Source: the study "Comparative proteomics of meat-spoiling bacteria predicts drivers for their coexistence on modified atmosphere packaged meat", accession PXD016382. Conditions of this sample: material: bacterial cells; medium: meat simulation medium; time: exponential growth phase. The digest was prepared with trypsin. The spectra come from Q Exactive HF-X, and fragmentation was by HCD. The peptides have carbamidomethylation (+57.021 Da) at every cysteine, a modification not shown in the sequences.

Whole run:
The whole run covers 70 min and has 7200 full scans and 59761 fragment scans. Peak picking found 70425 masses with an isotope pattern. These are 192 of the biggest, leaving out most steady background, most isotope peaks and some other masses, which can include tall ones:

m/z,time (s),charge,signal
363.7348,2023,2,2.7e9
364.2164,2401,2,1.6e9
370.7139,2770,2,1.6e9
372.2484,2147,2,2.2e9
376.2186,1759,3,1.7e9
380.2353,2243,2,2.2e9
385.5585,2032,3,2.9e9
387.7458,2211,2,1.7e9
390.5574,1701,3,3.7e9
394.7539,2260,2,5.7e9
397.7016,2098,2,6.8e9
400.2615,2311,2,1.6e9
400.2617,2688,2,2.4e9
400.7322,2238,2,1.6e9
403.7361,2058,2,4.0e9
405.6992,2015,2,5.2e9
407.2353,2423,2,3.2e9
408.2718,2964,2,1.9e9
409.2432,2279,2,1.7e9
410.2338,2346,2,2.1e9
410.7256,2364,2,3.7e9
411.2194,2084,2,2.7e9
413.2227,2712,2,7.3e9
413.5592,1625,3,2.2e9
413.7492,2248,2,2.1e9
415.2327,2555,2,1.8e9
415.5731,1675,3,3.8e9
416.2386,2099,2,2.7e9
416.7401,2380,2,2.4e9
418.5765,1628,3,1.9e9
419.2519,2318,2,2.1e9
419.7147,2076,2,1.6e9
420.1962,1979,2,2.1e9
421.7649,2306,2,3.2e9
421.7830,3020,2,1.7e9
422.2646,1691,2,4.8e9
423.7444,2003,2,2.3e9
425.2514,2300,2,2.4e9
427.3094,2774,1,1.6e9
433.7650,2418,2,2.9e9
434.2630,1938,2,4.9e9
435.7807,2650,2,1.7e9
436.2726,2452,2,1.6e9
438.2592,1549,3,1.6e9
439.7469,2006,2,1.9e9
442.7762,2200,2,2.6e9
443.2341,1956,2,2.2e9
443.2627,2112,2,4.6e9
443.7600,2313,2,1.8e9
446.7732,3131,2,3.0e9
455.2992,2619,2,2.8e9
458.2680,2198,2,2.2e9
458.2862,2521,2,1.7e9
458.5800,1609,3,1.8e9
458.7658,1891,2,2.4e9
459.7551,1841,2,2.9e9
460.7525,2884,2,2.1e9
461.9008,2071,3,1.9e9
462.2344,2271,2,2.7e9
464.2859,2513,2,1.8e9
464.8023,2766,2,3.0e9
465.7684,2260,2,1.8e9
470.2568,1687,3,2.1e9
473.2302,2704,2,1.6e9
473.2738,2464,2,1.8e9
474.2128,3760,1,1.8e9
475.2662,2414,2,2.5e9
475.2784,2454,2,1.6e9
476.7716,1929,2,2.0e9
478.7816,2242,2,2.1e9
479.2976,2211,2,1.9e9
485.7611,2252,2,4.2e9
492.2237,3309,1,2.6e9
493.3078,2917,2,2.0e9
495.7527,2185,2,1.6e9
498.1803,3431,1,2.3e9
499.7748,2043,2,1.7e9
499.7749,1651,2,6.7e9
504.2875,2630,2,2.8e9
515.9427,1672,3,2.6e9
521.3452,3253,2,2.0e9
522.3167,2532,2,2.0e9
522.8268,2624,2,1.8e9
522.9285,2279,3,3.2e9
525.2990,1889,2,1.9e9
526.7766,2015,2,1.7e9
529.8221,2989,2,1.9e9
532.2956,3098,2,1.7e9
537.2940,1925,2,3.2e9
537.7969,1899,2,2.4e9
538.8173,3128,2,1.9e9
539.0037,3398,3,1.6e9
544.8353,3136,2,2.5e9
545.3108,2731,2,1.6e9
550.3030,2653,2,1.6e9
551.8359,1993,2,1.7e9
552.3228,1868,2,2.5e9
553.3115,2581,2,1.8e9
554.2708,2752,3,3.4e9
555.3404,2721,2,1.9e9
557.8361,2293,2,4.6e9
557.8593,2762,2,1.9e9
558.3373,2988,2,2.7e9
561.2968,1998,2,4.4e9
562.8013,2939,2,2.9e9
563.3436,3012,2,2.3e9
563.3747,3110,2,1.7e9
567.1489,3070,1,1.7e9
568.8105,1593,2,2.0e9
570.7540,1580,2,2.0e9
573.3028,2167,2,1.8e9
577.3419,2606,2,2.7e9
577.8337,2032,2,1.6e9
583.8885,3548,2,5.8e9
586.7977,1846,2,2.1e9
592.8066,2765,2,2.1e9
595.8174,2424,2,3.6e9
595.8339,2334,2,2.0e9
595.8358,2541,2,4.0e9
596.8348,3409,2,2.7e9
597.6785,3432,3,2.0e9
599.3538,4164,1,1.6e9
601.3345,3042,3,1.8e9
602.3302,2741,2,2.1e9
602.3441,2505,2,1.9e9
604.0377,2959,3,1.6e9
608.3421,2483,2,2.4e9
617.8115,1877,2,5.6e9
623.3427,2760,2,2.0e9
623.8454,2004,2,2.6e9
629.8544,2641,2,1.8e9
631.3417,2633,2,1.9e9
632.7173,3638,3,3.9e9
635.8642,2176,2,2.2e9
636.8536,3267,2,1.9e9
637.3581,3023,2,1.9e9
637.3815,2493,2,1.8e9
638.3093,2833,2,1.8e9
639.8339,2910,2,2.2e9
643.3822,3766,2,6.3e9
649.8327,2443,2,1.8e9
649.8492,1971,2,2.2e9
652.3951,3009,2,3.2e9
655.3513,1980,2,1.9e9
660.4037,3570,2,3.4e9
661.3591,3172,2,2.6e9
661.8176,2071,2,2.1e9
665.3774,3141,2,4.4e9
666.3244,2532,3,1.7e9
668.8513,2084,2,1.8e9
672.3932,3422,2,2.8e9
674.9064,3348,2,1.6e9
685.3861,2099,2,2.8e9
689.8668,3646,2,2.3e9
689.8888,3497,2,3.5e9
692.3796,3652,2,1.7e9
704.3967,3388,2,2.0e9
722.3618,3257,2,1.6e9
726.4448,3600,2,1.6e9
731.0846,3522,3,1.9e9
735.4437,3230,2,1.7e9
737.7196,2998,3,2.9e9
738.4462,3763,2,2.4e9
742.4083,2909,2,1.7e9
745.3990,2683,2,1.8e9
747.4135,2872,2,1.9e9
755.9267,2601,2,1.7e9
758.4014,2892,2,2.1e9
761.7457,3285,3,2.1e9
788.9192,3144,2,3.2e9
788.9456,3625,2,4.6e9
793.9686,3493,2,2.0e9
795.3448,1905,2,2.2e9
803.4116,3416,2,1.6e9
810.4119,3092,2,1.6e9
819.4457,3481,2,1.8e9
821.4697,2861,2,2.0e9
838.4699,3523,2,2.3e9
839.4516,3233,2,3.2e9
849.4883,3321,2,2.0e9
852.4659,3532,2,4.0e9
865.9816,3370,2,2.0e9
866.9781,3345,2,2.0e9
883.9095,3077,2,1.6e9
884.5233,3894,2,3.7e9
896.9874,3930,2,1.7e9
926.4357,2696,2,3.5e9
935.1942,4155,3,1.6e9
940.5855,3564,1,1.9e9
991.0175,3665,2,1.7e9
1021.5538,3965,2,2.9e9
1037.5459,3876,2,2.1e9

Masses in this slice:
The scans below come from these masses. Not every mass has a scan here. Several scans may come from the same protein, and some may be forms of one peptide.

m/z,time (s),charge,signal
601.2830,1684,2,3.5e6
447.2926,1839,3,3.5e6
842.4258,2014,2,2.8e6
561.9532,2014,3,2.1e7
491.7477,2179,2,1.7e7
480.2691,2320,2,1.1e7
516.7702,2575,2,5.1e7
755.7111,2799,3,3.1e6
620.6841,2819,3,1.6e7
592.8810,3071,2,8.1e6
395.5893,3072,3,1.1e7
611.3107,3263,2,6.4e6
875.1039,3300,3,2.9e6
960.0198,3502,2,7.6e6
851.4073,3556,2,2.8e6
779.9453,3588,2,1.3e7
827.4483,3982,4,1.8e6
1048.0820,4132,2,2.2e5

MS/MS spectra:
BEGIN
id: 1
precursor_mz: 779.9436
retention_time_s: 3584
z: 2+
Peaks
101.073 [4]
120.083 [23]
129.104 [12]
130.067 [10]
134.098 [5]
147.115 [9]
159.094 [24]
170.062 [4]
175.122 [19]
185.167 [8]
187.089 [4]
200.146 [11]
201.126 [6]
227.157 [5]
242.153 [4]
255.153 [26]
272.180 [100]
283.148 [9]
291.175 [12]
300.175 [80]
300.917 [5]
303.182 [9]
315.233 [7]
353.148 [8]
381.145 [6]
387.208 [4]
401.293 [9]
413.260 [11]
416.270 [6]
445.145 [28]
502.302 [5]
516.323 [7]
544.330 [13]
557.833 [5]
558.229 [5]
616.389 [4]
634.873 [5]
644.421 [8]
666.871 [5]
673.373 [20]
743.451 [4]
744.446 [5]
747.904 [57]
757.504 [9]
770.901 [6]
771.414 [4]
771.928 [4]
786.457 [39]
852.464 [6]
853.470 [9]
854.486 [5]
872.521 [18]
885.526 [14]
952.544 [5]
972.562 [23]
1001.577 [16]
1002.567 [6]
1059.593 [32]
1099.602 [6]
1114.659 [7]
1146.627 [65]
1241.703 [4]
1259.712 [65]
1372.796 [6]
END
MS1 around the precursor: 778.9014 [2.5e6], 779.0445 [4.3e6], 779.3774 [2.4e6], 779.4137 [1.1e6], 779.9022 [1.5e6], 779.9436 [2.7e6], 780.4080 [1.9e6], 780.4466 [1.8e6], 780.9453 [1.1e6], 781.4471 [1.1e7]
Peak identities: 175.12 (y1), 303.18 (y2), 416.27 (y3), 544.33 (y4), 673.37 (y5), 786.46 (y6), 885.53 (y7), 972.56 (y8), 1059.59 (y9), 1146.63 (y10), 1259.71 (y11), 1372.80 (y12), 300.18 (b2), 413.26 (b3), 1241.70 (y11-18), 272.18 (a2), 201.13 (int. LS), 242.15 (int. QL), 101.07 (imm. Q), 159.09 (imm. W)
Likeliest peptide: WLLSSSVIEQLQR [very high, 99%]

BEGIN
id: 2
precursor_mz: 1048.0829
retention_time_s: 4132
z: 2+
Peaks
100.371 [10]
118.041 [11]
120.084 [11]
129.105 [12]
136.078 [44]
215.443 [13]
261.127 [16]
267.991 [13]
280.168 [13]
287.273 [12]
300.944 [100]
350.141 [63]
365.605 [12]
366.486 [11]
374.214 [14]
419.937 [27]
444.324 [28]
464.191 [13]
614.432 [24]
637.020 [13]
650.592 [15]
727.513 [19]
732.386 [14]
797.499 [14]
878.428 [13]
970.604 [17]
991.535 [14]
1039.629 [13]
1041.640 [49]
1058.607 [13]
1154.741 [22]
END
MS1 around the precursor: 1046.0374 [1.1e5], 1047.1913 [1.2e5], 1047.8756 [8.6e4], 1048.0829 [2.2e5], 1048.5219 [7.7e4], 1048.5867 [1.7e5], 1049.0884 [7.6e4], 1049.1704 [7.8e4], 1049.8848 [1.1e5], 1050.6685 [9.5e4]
Peak identities: 444.32 (y4), 614.43 (y6), 727.51 (y7), 970.60 (y9), 1041.64 (y10), 1154.74 (y11), 350.14 (b3), 129.11 (y1-18), 136.08 (imm. Y)
Likeliest peptide: GEYVYESLLANEIGLALIK [high, 90%]

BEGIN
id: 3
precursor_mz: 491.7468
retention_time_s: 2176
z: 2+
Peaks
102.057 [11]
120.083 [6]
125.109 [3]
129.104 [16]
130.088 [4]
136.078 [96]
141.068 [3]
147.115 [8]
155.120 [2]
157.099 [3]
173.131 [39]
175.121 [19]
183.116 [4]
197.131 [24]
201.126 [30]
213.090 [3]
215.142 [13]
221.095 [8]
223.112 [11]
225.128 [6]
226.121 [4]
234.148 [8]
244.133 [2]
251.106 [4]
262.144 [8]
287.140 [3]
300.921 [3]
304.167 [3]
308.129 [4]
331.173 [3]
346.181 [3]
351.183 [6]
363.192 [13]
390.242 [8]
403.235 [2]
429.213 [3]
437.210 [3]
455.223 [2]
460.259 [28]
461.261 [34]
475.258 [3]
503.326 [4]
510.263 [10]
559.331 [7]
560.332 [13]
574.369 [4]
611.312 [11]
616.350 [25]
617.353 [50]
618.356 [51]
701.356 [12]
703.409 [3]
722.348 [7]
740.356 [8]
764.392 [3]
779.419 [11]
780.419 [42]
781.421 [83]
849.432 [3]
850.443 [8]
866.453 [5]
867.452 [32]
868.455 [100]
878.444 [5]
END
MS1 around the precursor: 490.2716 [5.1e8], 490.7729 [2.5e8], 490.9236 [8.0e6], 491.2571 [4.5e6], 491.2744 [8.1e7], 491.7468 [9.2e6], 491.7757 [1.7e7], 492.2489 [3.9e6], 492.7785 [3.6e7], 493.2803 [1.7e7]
Peak identities: 147.12 (y1), 262.14 (y2), 363.19 (y3), 510.26 (y4), 611.31 (y5), 740.36 (y6), 129.10 (y1-18), 130.09 (y1-17), 244.13 (y2-18), 722.35 (y6-18), 225.13 (b2-18), 455.22 (b4-18), 102.06 (a1), 215.14 (a2), 120.08 (imm. F)
Likeliest peptide: ELETFTDK [high, 90%]

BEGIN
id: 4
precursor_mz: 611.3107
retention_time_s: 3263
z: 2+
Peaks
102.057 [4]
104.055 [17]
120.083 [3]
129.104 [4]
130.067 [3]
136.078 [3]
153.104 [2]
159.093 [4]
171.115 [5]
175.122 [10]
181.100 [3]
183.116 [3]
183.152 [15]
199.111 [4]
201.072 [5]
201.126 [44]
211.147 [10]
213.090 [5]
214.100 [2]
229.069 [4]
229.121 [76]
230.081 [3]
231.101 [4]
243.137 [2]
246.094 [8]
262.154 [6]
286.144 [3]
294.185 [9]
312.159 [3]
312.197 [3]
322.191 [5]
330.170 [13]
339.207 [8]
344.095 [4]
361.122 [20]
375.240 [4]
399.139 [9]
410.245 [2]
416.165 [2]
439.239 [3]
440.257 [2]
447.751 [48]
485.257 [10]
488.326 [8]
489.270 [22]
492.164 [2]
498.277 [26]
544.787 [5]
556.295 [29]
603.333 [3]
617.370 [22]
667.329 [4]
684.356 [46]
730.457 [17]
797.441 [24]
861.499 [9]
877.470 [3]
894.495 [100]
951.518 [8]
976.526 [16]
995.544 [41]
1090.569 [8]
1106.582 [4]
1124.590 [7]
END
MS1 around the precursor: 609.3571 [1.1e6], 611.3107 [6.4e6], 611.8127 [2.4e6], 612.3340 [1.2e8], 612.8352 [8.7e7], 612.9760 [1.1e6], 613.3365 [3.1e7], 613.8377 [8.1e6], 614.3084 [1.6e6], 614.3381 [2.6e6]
Peak identities: 175.12 (y1), 262.15 (y2), 375.24 (y3), 488.33 (y4), 617.37 (y5), 730.46 (y6), 861.50 (y7), 976.53 (y8), 1090.57 (y9), 246.09 (b2), 361.12 (b3), 492.16 (b4), 229.07 (b2-17), 344.10 (b3-17), 102.06 (imm. E), 104.06 (imm. M)
Likeliest peptide: MNDMIELISR [very high, 99%]

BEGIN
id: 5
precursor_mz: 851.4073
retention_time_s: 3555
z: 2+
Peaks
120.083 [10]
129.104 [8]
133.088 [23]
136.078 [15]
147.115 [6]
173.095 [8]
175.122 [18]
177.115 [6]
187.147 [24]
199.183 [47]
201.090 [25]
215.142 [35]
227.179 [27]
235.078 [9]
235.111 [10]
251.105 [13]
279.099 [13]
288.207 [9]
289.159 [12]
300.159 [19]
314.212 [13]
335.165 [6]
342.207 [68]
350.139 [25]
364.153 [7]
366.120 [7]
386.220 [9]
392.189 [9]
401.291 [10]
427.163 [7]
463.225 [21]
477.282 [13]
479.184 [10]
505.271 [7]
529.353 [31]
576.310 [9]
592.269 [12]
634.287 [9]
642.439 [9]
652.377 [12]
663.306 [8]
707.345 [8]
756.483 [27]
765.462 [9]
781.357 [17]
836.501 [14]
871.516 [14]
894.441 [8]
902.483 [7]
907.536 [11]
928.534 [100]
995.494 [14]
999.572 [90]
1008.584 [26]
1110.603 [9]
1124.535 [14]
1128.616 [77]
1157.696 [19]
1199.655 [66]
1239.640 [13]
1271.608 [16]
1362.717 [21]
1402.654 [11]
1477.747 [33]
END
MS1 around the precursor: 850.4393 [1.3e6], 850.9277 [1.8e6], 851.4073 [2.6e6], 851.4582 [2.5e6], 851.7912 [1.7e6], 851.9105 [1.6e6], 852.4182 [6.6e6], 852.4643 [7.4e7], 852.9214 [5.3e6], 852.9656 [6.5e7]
Peak identities: 175.12 (y1), 634.29 (y5), 781.36 (y6), 894.44 (y7), 995.49 (y8), 1124.54 (y9), 1271.61 (y10), 1402.65 (y11), 201.09 (b2), 300.16 (b3), 173.10 (a2), 120.08 (imm. F)
Likeliest peptide: EAVMFETLFEENSR [high, 90%]

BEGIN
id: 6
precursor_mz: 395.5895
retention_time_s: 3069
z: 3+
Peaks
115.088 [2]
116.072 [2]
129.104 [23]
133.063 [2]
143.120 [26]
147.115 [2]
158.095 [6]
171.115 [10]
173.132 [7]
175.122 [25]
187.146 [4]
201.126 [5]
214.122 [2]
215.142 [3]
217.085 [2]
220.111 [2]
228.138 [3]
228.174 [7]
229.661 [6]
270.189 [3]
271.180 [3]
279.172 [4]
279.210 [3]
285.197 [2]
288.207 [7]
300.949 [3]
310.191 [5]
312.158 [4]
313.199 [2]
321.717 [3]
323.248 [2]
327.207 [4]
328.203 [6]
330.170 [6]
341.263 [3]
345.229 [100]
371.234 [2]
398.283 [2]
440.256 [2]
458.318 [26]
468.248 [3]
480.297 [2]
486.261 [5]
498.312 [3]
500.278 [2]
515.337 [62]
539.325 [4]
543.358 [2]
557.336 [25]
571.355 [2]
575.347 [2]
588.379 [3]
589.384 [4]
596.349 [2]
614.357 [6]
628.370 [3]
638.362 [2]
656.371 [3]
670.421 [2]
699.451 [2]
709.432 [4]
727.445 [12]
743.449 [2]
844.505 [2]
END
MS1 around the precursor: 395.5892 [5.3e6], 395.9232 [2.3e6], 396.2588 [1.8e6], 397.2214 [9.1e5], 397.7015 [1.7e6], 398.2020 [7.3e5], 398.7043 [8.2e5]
Peak identities: 175.12 (y1), 288.21 (y2), 345.23 (y3), 458.32 (y4), 229.66 (y4(2+)), 515.34 (y5), 743.45 (y7), 844.51 (y8), 228.17 (b2), 341.26 (b3), 557.34 (b5), 279.17 (b5(2+)), 670.42 (b6), 727.45 (b7), 158.10 (y1-17), 271.18 (y2-17), 328.20 (y3-17), 498.31 (y5-17), 323.25 (b3-18), 539.33 (b5-18), 709.43 (b7-18), 699.45 (a7), 143.12 (int. LG-28), 171.12 (int. LG), 187.15 (int. LT-28), 215.14 (int. LT), 217.09 (int. TD), 228.14 (int. GLG), 312.16 (int. LTD-18), 330.17 (int. LTD)
Likeliest peptide: VKLTDLGLGLR [very high, 98%]

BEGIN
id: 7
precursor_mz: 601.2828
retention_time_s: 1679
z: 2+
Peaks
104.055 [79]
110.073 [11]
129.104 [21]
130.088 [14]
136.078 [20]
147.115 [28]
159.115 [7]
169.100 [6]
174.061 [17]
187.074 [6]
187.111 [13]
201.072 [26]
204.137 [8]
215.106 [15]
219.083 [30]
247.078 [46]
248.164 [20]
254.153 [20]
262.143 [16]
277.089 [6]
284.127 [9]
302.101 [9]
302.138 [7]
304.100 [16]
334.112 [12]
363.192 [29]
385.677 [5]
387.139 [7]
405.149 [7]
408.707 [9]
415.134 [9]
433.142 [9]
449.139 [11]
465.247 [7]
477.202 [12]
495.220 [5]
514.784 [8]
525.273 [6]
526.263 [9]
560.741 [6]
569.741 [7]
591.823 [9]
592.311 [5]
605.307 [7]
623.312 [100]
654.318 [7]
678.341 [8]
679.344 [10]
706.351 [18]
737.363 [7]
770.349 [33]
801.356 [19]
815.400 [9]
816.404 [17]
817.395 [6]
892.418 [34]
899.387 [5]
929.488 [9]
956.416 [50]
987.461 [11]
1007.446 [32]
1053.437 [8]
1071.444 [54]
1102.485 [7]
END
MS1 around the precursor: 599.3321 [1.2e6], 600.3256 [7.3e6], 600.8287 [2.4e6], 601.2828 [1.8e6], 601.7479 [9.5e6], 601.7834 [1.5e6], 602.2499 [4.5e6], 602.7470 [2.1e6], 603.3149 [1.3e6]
Peak identities: 147.12 (y1), 204.14 (y2), 525.27 (y5), 654.32 (y6), 801.36 (y7), 987.46 (y9), 1102.49 (y10), 215.11 (b2), 302.14 (b3), 129.10 (y1-18), 130.09 (y1-17), 284.13 (b3-18), 187.11 (a2), 334.11 (int. M(ox)EG), 104.06 (imm. M), 136.08 (imm. Y)
Likeliest peptide: VDSVM(ox)EGTYGK [very high, 99%]
Looks chimeric with: MDGEM(ox)PYTDK/2 at m/z 601.75, with 247.08 (b2), 262.14 (y2), 304.10 (b3), 363.19 (y3), 433.14 (b4), 623.31 (y5), 770.35 (y6), 956.42 (y8), 1071.44 (y9)

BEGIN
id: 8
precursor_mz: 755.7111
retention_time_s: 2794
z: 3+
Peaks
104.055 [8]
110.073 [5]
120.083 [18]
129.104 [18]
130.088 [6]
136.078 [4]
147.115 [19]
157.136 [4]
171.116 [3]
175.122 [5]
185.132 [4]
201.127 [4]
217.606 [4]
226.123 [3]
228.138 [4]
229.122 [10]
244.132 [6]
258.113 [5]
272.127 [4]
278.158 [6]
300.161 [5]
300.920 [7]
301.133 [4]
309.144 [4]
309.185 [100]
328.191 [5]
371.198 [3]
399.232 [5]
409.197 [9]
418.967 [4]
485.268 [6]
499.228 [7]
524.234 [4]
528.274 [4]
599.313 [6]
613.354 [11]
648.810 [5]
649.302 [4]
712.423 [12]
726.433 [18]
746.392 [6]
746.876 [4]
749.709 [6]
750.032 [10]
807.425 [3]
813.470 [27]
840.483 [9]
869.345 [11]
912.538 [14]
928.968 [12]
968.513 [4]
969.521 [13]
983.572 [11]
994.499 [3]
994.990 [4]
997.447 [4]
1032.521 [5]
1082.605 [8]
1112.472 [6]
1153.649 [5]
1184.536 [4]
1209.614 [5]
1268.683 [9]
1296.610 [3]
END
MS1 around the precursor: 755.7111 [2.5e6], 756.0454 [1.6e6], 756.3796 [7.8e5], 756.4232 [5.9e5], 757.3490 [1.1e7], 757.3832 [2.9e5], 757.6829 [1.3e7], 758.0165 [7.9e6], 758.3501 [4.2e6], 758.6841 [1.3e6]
Peak identities: 147.12 (y1), 278.16 (y2), 409.20 (y3), 524.23 (y4), 869.35 (y7), 997.45 (y8), 499.23 (y8(2+)), 1112.47 (y9), 1296.61 (y11), 648.81 (y11(2+)), 613.35 (b6), 712.42 (b7), 840.48 (b8), 969.52 (b9), 485.27 (b9(2+)), 1082.61 (b10), 1153.65 (b11), 1268.68 (b12), 928.97 (b17(2+)), 994.50 (b18(2+)), 129.10 (y1-18), 130.09 (y1-17), 749.71 (p-18(3+)), 750.03 (p-17(3+)), 300.16 (int. LAD), 371.20 (int. QEL), 104.06 (imm. M)
Likeliest peptide: RAGINTVQELADKSEEDMMK [very high, 99%]

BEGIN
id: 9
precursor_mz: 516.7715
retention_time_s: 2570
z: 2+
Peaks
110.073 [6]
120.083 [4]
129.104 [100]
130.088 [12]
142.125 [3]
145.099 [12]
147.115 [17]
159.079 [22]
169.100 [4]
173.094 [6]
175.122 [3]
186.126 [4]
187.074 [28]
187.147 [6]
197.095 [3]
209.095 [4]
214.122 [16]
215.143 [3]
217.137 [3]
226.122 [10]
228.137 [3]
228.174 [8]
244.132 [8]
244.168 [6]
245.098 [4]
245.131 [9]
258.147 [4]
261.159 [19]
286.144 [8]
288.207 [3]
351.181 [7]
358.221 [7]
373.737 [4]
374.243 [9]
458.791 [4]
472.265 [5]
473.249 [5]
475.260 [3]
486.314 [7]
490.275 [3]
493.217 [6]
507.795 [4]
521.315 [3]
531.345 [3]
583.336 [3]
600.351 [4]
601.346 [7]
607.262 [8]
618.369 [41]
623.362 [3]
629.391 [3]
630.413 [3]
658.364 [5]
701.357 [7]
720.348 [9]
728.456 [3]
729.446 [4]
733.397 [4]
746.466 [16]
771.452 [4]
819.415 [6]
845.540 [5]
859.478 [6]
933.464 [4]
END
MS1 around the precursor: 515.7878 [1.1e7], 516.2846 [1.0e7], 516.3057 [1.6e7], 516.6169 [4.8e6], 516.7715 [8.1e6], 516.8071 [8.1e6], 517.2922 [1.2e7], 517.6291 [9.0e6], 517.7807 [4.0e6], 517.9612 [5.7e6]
Peak identities: -
Likeliest peptide: no reliable match

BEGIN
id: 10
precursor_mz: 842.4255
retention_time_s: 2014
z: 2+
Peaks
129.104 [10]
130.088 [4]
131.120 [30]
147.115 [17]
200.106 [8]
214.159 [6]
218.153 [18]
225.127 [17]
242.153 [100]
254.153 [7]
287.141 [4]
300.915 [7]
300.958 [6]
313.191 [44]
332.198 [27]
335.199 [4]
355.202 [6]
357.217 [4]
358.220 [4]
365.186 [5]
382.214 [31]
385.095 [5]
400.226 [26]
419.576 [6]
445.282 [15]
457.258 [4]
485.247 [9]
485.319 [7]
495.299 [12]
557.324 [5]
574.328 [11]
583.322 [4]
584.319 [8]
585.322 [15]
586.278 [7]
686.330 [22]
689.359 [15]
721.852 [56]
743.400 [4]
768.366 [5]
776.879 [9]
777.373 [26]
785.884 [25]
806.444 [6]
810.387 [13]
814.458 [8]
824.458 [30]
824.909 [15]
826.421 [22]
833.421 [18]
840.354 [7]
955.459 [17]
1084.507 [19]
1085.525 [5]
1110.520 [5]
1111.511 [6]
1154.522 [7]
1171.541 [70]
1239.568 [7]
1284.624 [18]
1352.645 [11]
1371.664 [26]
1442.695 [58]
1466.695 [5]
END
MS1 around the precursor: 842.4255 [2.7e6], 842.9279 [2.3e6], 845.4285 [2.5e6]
Peak identities: 147.12 (y1), 218.15 (y2), 332.20 (y3), 445.28 (y4), 574.33 (y5), 689.36 (y6), 826.42 (y7), 955.46 (y8), 1084.51 (y9), 1171.54 (y10), 586.28 (y10(2+)), 1284.62 (y11), 1371.66 (y12), 686.33 (y12(2+)), 1442.70 (y13), 721.85 (y13(2+)), 785.88 (y14(2+)), 242.15 (b2), 313.19 (b3), 400.23 (b4), 1110.52 (b10), 1239.57 (b11), 1352.65 (b12), 1466.70 (b13), 129.10 (y1-18), 130.09 (y1-17), 1154.52 (y10-17), 776.88 (y14-18(2+)), 777.37 (y14-17(2+)), 225.13 (b2-17), 382.21 (b4-18), 495.30 (b5-18), 583.32 (b6-17), 214.16 (a2), 833.42 (p-18(2+)), 200.11 (int. QA), 287.14 (int. QAS)
Likeliest peptide: IQASISEEHDEINAK [very high, 99%]

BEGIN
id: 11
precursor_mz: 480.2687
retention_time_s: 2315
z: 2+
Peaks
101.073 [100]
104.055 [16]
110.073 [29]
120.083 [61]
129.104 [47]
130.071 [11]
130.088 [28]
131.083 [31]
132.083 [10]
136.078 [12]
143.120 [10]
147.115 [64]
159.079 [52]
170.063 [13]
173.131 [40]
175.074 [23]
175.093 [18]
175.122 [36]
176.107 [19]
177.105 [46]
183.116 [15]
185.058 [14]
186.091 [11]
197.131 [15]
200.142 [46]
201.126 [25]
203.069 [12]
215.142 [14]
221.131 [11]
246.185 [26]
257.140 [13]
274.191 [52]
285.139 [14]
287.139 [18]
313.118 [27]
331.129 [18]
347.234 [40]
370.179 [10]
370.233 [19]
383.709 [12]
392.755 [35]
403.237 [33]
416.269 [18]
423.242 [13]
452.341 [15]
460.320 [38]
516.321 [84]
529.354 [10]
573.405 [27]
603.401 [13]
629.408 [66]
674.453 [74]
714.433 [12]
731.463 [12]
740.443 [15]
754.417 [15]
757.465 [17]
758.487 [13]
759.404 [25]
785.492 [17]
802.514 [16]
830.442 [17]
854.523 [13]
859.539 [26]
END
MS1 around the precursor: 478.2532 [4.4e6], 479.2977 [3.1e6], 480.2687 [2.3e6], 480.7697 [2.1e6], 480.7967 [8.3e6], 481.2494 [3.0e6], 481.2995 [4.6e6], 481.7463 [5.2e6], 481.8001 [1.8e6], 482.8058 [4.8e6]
Peak identities: 175.12 (y1), 274.19 (y2), 403.24 (y3), 516.32 (y4), 629.41 (y5), 757.47 (y6), 203.07 (b2), 331.13 (b3), 740.44 (y6-17), 370.23 (y6-18(2+)), 185.06 (b2-18), 313.12 (b3-18), 175.07 (a2), 101.07 (imm. Q)
Likeliest peptide: DSQIIEVR [very high, 99%]
Looks chimeric with: TGQTILTVK/2 at m/z 480.80, with 147.12 (y1), 159.08 (b2), 246.19 (y2), 287.14 (b3), 347.23 (y3), 460.32 (y4), 573.41 (y5), 674.45 (y6), 802.51 (y7), 859.54 (y8)

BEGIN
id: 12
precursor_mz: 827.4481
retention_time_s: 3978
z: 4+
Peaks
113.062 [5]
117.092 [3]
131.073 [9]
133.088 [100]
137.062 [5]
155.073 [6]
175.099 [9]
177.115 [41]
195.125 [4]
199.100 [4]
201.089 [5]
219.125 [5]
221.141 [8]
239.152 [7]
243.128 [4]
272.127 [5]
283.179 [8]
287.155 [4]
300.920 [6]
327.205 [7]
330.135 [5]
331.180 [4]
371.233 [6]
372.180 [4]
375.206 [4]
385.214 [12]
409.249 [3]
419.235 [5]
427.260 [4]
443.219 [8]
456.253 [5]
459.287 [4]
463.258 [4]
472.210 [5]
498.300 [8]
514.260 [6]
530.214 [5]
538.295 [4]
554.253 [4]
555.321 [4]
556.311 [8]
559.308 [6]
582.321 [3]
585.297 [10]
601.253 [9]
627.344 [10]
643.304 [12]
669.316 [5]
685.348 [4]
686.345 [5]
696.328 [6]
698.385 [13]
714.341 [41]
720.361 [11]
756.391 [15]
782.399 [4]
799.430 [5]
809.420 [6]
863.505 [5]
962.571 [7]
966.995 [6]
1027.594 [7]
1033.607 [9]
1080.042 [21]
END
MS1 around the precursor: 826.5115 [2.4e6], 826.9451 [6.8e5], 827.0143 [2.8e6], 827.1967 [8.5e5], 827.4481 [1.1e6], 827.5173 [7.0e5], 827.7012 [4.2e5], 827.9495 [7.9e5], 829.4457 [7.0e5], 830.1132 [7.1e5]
Peak identities: 559.31 (y5), 967.00 (y17(2+)), 1080.04 (y19(2+)), 720.36 (y19(3+)), 863.51 (b8), 962.57 (b9), 1033.61 (b10)
Likeliest peptide: APLPLIEEVALPETEEERVSMADLLGAFHK picked at isotope +2 [low, 60%]

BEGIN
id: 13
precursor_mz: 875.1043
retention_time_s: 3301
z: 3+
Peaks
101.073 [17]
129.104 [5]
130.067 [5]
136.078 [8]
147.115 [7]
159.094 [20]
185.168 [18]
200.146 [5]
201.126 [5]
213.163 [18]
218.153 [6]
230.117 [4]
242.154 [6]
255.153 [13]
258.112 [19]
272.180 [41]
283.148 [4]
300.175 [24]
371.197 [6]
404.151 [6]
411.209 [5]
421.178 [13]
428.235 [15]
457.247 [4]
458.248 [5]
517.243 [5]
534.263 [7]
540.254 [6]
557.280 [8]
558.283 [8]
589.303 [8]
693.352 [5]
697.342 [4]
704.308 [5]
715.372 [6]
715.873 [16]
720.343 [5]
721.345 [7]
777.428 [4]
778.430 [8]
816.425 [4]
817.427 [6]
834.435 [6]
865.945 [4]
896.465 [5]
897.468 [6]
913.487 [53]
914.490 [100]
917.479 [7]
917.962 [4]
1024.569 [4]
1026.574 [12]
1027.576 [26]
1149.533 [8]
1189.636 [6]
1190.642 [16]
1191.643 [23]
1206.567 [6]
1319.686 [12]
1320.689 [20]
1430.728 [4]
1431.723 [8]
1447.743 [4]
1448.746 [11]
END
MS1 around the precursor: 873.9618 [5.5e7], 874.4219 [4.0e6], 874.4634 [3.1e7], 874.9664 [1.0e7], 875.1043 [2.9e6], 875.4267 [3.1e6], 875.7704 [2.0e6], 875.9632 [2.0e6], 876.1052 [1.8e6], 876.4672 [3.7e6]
Peak identities: 147.12 (y1), 457.25 (y3), 1149.53 (y20(2+)), 213.16 (b2), 185.17 (a2), 136.08 (imm. Y)
Likeliest peptide: LVISDM(ox)DGTFLNSAGDFNRPFYK [low, 60%]

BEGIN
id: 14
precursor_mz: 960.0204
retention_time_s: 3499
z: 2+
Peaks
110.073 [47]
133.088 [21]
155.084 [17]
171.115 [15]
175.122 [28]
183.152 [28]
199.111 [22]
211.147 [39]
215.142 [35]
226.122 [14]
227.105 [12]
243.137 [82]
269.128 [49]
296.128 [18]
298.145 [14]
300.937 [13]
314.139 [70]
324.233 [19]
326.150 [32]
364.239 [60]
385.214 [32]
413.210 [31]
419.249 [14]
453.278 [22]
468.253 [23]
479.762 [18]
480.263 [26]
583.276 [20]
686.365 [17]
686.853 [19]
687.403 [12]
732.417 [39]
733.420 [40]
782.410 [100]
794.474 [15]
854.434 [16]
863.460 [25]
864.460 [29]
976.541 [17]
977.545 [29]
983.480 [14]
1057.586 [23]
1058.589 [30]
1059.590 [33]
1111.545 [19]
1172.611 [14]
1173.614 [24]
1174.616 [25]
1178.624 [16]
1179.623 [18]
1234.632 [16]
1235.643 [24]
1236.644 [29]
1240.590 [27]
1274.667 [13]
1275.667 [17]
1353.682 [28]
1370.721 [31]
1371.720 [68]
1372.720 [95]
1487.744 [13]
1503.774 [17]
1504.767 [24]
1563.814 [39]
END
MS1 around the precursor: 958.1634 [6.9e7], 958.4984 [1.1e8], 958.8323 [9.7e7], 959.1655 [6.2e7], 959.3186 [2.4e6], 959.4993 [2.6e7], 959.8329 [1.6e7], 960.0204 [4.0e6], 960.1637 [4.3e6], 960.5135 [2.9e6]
Peak identities: 468.25 (y4), 583.28 (y5), 854.43 (y8), 983.48 (y9), 1111.55 (y10), 1240.59 (y11), 1353.68 (y12), 1563.81 (y14), 782.41 (y14(2+)), 243.14 (b2), 453.28 (b4), 215.14 (a2), 324.23 (int. LIP)
Likeliest peptide: ELIPLLEQEATVDTGYK [very high, 99%]

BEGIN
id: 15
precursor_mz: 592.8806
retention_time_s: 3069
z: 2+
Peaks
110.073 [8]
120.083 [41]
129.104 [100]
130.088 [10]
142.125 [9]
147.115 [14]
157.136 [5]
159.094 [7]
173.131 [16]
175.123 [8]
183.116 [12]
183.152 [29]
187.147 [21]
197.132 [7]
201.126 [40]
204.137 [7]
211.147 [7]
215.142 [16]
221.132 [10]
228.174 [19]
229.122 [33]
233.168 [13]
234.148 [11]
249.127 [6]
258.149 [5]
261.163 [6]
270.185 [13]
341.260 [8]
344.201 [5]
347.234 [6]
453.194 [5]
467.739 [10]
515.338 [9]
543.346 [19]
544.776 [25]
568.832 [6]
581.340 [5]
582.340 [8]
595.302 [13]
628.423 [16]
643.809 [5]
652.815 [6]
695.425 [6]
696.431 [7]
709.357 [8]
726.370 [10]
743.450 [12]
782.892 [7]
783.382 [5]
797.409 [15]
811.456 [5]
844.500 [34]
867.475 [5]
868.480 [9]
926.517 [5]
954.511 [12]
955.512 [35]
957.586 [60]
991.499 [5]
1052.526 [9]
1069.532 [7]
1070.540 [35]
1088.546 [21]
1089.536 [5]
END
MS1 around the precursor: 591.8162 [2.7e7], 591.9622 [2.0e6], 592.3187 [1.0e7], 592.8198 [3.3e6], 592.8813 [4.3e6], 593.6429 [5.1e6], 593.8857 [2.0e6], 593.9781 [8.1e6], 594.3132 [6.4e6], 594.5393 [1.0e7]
Same neutral mass as scan 6, at another charge and at about the same time. The peaks in common include scan 6's b2, b3, y1, y5, y7 and y8.
Peak identities: 175.12 (y1), 515.34 (y5), 628.42 (y6), 743.45 (y7), 844.50 (y8), 957.59 (y9), 543.35 (y10(2+)), 228.17 (b2), 341.26 (b3), 211.15 (b2-17)
Likeliest peptide: VKLTDLGLGLR [very high, 99%]

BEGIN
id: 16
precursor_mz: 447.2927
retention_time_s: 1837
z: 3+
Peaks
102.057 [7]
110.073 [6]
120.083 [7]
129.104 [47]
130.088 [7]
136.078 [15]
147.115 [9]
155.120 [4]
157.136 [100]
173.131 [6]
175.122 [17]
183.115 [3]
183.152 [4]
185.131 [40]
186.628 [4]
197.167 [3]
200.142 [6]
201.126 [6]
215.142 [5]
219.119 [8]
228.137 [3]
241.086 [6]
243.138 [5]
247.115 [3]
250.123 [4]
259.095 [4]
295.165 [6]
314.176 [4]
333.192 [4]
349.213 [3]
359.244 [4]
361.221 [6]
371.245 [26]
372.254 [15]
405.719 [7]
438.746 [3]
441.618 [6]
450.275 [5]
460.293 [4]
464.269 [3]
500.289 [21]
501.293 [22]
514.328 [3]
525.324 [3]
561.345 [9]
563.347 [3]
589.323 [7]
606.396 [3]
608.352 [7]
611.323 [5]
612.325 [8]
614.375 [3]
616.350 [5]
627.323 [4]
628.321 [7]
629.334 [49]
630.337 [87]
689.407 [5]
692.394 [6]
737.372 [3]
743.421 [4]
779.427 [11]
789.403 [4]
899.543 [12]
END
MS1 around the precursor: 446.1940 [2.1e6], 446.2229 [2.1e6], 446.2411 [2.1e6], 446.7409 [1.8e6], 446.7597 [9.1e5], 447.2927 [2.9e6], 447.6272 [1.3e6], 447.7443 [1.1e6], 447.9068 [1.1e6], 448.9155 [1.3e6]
Peak identities: 175.12 (y1), 359.24 (y3), 460.29 (y4), 561.35 (y5), 689.41 (y6), 899.54 (y8), 450.28 (y8(2+)), 514.33 (y9(2+)), 441.62 (p-17(3+))
Likeliest peptide: KLAKPLQTTIAR [high, 90%]

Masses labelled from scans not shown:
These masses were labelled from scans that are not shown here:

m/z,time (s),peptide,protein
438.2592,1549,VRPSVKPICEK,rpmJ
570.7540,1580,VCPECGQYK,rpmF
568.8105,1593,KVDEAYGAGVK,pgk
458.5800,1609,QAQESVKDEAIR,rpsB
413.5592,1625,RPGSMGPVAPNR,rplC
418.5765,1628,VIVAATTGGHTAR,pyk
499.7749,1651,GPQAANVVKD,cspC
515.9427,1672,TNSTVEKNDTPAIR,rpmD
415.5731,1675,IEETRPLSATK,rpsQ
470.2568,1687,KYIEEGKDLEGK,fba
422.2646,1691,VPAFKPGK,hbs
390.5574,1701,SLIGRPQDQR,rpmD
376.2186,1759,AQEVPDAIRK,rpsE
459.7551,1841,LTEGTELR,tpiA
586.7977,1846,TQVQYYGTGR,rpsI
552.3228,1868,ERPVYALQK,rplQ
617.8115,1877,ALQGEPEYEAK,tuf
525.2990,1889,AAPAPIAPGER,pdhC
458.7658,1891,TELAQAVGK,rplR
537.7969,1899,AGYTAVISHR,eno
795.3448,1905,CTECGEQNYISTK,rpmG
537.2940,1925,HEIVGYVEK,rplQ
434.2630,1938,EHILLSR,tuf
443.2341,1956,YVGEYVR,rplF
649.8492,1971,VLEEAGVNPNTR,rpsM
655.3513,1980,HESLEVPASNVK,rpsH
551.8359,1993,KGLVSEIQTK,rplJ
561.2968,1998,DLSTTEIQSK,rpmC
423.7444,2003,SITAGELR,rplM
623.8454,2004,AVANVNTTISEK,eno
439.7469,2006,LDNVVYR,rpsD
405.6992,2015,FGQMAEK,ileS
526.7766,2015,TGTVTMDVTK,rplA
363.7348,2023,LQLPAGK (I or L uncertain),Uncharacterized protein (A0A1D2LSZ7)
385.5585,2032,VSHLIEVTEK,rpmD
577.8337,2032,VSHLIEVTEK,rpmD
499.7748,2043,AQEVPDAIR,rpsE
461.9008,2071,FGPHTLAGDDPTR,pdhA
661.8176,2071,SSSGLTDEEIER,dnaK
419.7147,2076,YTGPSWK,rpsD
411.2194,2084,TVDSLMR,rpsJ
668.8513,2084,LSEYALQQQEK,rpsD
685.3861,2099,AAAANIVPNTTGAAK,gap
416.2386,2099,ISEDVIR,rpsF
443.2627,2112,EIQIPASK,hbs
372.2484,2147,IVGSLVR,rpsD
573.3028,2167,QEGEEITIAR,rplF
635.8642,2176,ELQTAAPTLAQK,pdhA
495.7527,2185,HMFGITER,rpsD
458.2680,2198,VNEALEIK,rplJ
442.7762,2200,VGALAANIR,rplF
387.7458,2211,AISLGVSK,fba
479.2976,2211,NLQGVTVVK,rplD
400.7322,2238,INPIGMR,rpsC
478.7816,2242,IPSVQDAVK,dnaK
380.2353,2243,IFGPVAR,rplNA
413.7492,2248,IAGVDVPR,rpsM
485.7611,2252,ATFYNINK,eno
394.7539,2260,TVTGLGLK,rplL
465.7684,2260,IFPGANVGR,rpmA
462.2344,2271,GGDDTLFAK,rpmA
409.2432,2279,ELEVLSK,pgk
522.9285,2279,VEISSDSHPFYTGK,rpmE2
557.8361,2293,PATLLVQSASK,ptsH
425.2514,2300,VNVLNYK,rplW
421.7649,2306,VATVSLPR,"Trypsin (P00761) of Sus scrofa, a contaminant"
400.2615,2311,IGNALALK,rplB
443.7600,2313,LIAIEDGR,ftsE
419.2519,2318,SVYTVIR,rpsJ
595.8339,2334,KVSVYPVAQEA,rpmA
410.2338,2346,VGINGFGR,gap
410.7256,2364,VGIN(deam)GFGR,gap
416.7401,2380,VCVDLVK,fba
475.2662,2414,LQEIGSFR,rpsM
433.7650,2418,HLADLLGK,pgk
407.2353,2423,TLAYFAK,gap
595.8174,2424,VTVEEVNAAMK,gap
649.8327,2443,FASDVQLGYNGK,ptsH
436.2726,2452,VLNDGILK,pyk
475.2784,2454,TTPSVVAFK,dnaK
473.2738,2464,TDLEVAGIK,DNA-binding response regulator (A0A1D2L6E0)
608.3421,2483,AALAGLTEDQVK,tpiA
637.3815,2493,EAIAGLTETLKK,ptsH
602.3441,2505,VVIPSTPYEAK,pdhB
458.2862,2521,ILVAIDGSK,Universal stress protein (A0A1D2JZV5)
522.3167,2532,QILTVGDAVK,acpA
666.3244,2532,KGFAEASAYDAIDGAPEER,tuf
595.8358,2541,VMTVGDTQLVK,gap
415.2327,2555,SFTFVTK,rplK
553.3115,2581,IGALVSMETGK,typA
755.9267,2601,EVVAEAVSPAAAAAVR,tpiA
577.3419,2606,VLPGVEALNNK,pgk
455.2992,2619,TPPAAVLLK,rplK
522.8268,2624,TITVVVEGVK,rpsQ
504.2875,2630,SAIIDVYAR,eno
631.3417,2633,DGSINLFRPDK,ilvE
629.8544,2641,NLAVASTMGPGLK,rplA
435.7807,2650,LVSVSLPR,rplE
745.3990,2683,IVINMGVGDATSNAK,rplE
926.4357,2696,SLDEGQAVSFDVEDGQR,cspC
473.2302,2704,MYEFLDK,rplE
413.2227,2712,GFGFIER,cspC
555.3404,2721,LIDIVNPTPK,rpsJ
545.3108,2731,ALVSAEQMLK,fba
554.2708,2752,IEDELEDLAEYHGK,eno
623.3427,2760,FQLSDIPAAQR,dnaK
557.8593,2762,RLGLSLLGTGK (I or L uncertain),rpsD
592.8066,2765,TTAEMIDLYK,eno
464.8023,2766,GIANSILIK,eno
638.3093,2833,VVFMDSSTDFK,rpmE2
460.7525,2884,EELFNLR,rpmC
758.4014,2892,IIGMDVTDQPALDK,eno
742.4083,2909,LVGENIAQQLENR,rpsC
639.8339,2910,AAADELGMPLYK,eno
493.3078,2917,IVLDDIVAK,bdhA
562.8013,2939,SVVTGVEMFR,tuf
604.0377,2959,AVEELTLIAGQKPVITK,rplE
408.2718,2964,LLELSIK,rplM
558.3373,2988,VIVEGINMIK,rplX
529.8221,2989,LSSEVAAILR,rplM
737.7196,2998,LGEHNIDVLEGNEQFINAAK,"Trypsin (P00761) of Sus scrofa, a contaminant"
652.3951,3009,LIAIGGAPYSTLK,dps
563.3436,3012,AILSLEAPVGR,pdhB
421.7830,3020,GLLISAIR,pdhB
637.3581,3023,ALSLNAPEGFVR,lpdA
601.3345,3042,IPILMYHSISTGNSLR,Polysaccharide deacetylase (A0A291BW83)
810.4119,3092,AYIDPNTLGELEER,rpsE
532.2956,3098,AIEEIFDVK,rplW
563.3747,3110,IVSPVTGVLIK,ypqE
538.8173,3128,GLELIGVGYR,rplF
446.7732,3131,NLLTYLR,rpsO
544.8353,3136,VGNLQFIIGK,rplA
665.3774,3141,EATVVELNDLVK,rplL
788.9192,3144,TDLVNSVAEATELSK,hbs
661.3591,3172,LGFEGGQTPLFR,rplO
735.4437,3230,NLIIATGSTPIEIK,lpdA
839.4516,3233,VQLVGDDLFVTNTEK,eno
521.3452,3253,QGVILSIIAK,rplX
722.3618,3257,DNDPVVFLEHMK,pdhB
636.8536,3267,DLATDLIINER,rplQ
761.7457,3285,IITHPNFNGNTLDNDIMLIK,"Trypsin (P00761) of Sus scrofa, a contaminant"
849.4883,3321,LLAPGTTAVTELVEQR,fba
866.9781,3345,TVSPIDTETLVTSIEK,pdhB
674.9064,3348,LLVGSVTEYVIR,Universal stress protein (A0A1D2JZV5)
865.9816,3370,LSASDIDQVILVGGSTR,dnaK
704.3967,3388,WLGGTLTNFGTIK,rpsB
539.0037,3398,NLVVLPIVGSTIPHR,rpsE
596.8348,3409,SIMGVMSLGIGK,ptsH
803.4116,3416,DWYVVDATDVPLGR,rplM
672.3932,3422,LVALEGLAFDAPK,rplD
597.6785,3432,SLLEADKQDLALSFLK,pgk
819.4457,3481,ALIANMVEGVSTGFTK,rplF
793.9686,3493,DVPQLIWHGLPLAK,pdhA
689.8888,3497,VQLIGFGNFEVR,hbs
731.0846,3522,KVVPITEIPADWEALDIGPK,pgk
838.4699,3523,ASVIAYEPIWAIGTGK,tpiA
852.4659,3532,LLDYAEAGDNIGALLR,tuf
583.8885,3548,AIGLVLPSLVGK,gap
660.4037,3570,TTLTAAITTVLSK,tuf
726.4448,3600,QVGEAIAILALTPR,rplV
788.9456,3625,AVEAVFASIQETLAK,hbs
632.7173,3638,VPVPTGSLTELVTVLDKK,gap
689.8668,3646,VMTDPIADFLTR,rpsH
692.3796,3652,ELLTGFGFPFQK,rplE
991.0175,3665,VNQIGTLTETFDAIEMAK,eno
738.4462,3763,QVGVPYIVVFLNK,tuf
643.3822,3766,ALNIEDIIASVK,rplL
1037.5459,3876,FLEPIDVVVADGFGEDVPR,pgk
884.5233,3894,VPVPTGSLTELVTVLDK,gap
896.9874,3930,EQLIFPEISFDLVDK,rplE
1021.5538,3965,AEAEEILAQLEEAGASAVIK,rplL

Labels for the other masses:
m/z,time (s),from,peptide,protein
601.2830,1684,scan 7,VDSVM(ox)EGTYGK,RNA pseudouridylate synthase (A0A1D2LPP1)
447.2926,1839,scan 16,KLAKPLQTTIAR,scpA
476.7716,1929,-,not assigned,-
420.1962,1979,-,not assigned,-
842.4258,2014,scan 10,IQASISEEHDEINAK,RNA pseudouridylate synthase (A0A1D2LPP1)
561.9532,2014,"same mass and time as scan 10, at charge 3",IQASISEEHDEINAK,RNA pseudouridylate synthase (A0A1D2LPP1)
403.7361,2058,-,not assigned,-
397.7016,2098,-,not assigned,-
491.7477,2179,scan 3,ELETFTDK,Putative hydrolase (A0A2X0SE46)
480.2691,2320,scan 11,DSQIIEVR,dadA
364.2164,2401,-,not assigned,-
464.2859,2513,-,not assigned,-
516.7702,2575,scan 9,not assigned,-
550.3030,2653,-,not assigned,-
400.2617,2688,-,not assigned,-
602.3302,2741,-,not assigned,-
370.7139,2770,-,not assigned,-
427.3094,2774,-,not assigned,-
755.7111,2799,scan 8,RAGINTVQELADKSEEDMMK,rpoA
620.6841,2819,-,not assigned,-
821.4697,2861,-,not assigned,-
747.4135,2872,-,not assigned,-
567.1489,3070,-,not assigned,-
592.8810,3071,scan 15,VKLTDLGLGLR,rpoA
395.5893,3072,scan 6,VKLTDLGLGLR,rpoA
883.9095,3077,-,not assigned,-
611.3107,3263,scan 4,MNDMIELISR,scpA
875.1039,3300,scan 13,LVISDM(ox)DGTFLNSAGDFNRPFYK (uncertain),"Putative hydrolase (A0A2X0SE46), if the peptide is right"
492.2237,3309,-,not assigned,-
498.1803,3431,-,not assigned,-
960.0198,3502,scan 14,ELIPLLEQEATVDTGYK,dadA
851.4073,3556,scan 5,EAVMFETLFEENSR,scpA
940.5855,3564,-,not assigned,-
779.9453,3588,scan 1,WLLSSSVIEQLQR,RNA pseudouridylate synthase (A0A1D2LPP1)
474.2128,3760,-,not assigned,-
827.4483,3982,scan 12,APLPLIEEVALPETEEERVSMADLLGAFHK picked at isotope +2 (uncertain),"scpA, if the peptide is right"
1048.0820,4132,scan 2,GEYVYESLLANEIGLALIK,Putative hydrolase (A0A2X0SE46)
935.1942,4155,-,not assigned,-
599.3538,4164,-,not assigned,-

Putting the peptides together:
- Scans 1, 7 and 10: 3 peptides of RNA pseudouridylate synthase (BTBSAS_90089, A0A1D2LPP1). These scans cover residues 26-38 and 174-199 of its 284 residues.
- Scans 2 and 3: 2 peptides of Putative hydrolase (BTBSAS_80102, A0A2X0SE46). These scans cover residues 75-93 and 164-171 of its 269 residues. Scan 13 may belong here too.
- Scans 4, 5 and 16: 3 peptides of Segregation and condensation protein A (scpA, A0A1D2KAI0). These scans cover residues 164-175, 184-193 and 196-209 of its 247 residues. Scan 12 may belong here too.
- Scans 6, 8 and 15: 2 peptides of DNA-directed RNA polymerase subunit alpha (rpoA, A0A1D2KUK9). These scans cover residues 268-287 and 301-311 of its 314 residues.
- Scans 11 and 14: 2 peptides of D-amino acid oxidase (dadA, A0A2X0QJ37). These scans cover residues 71-87 and 294-301 of its 371 residues.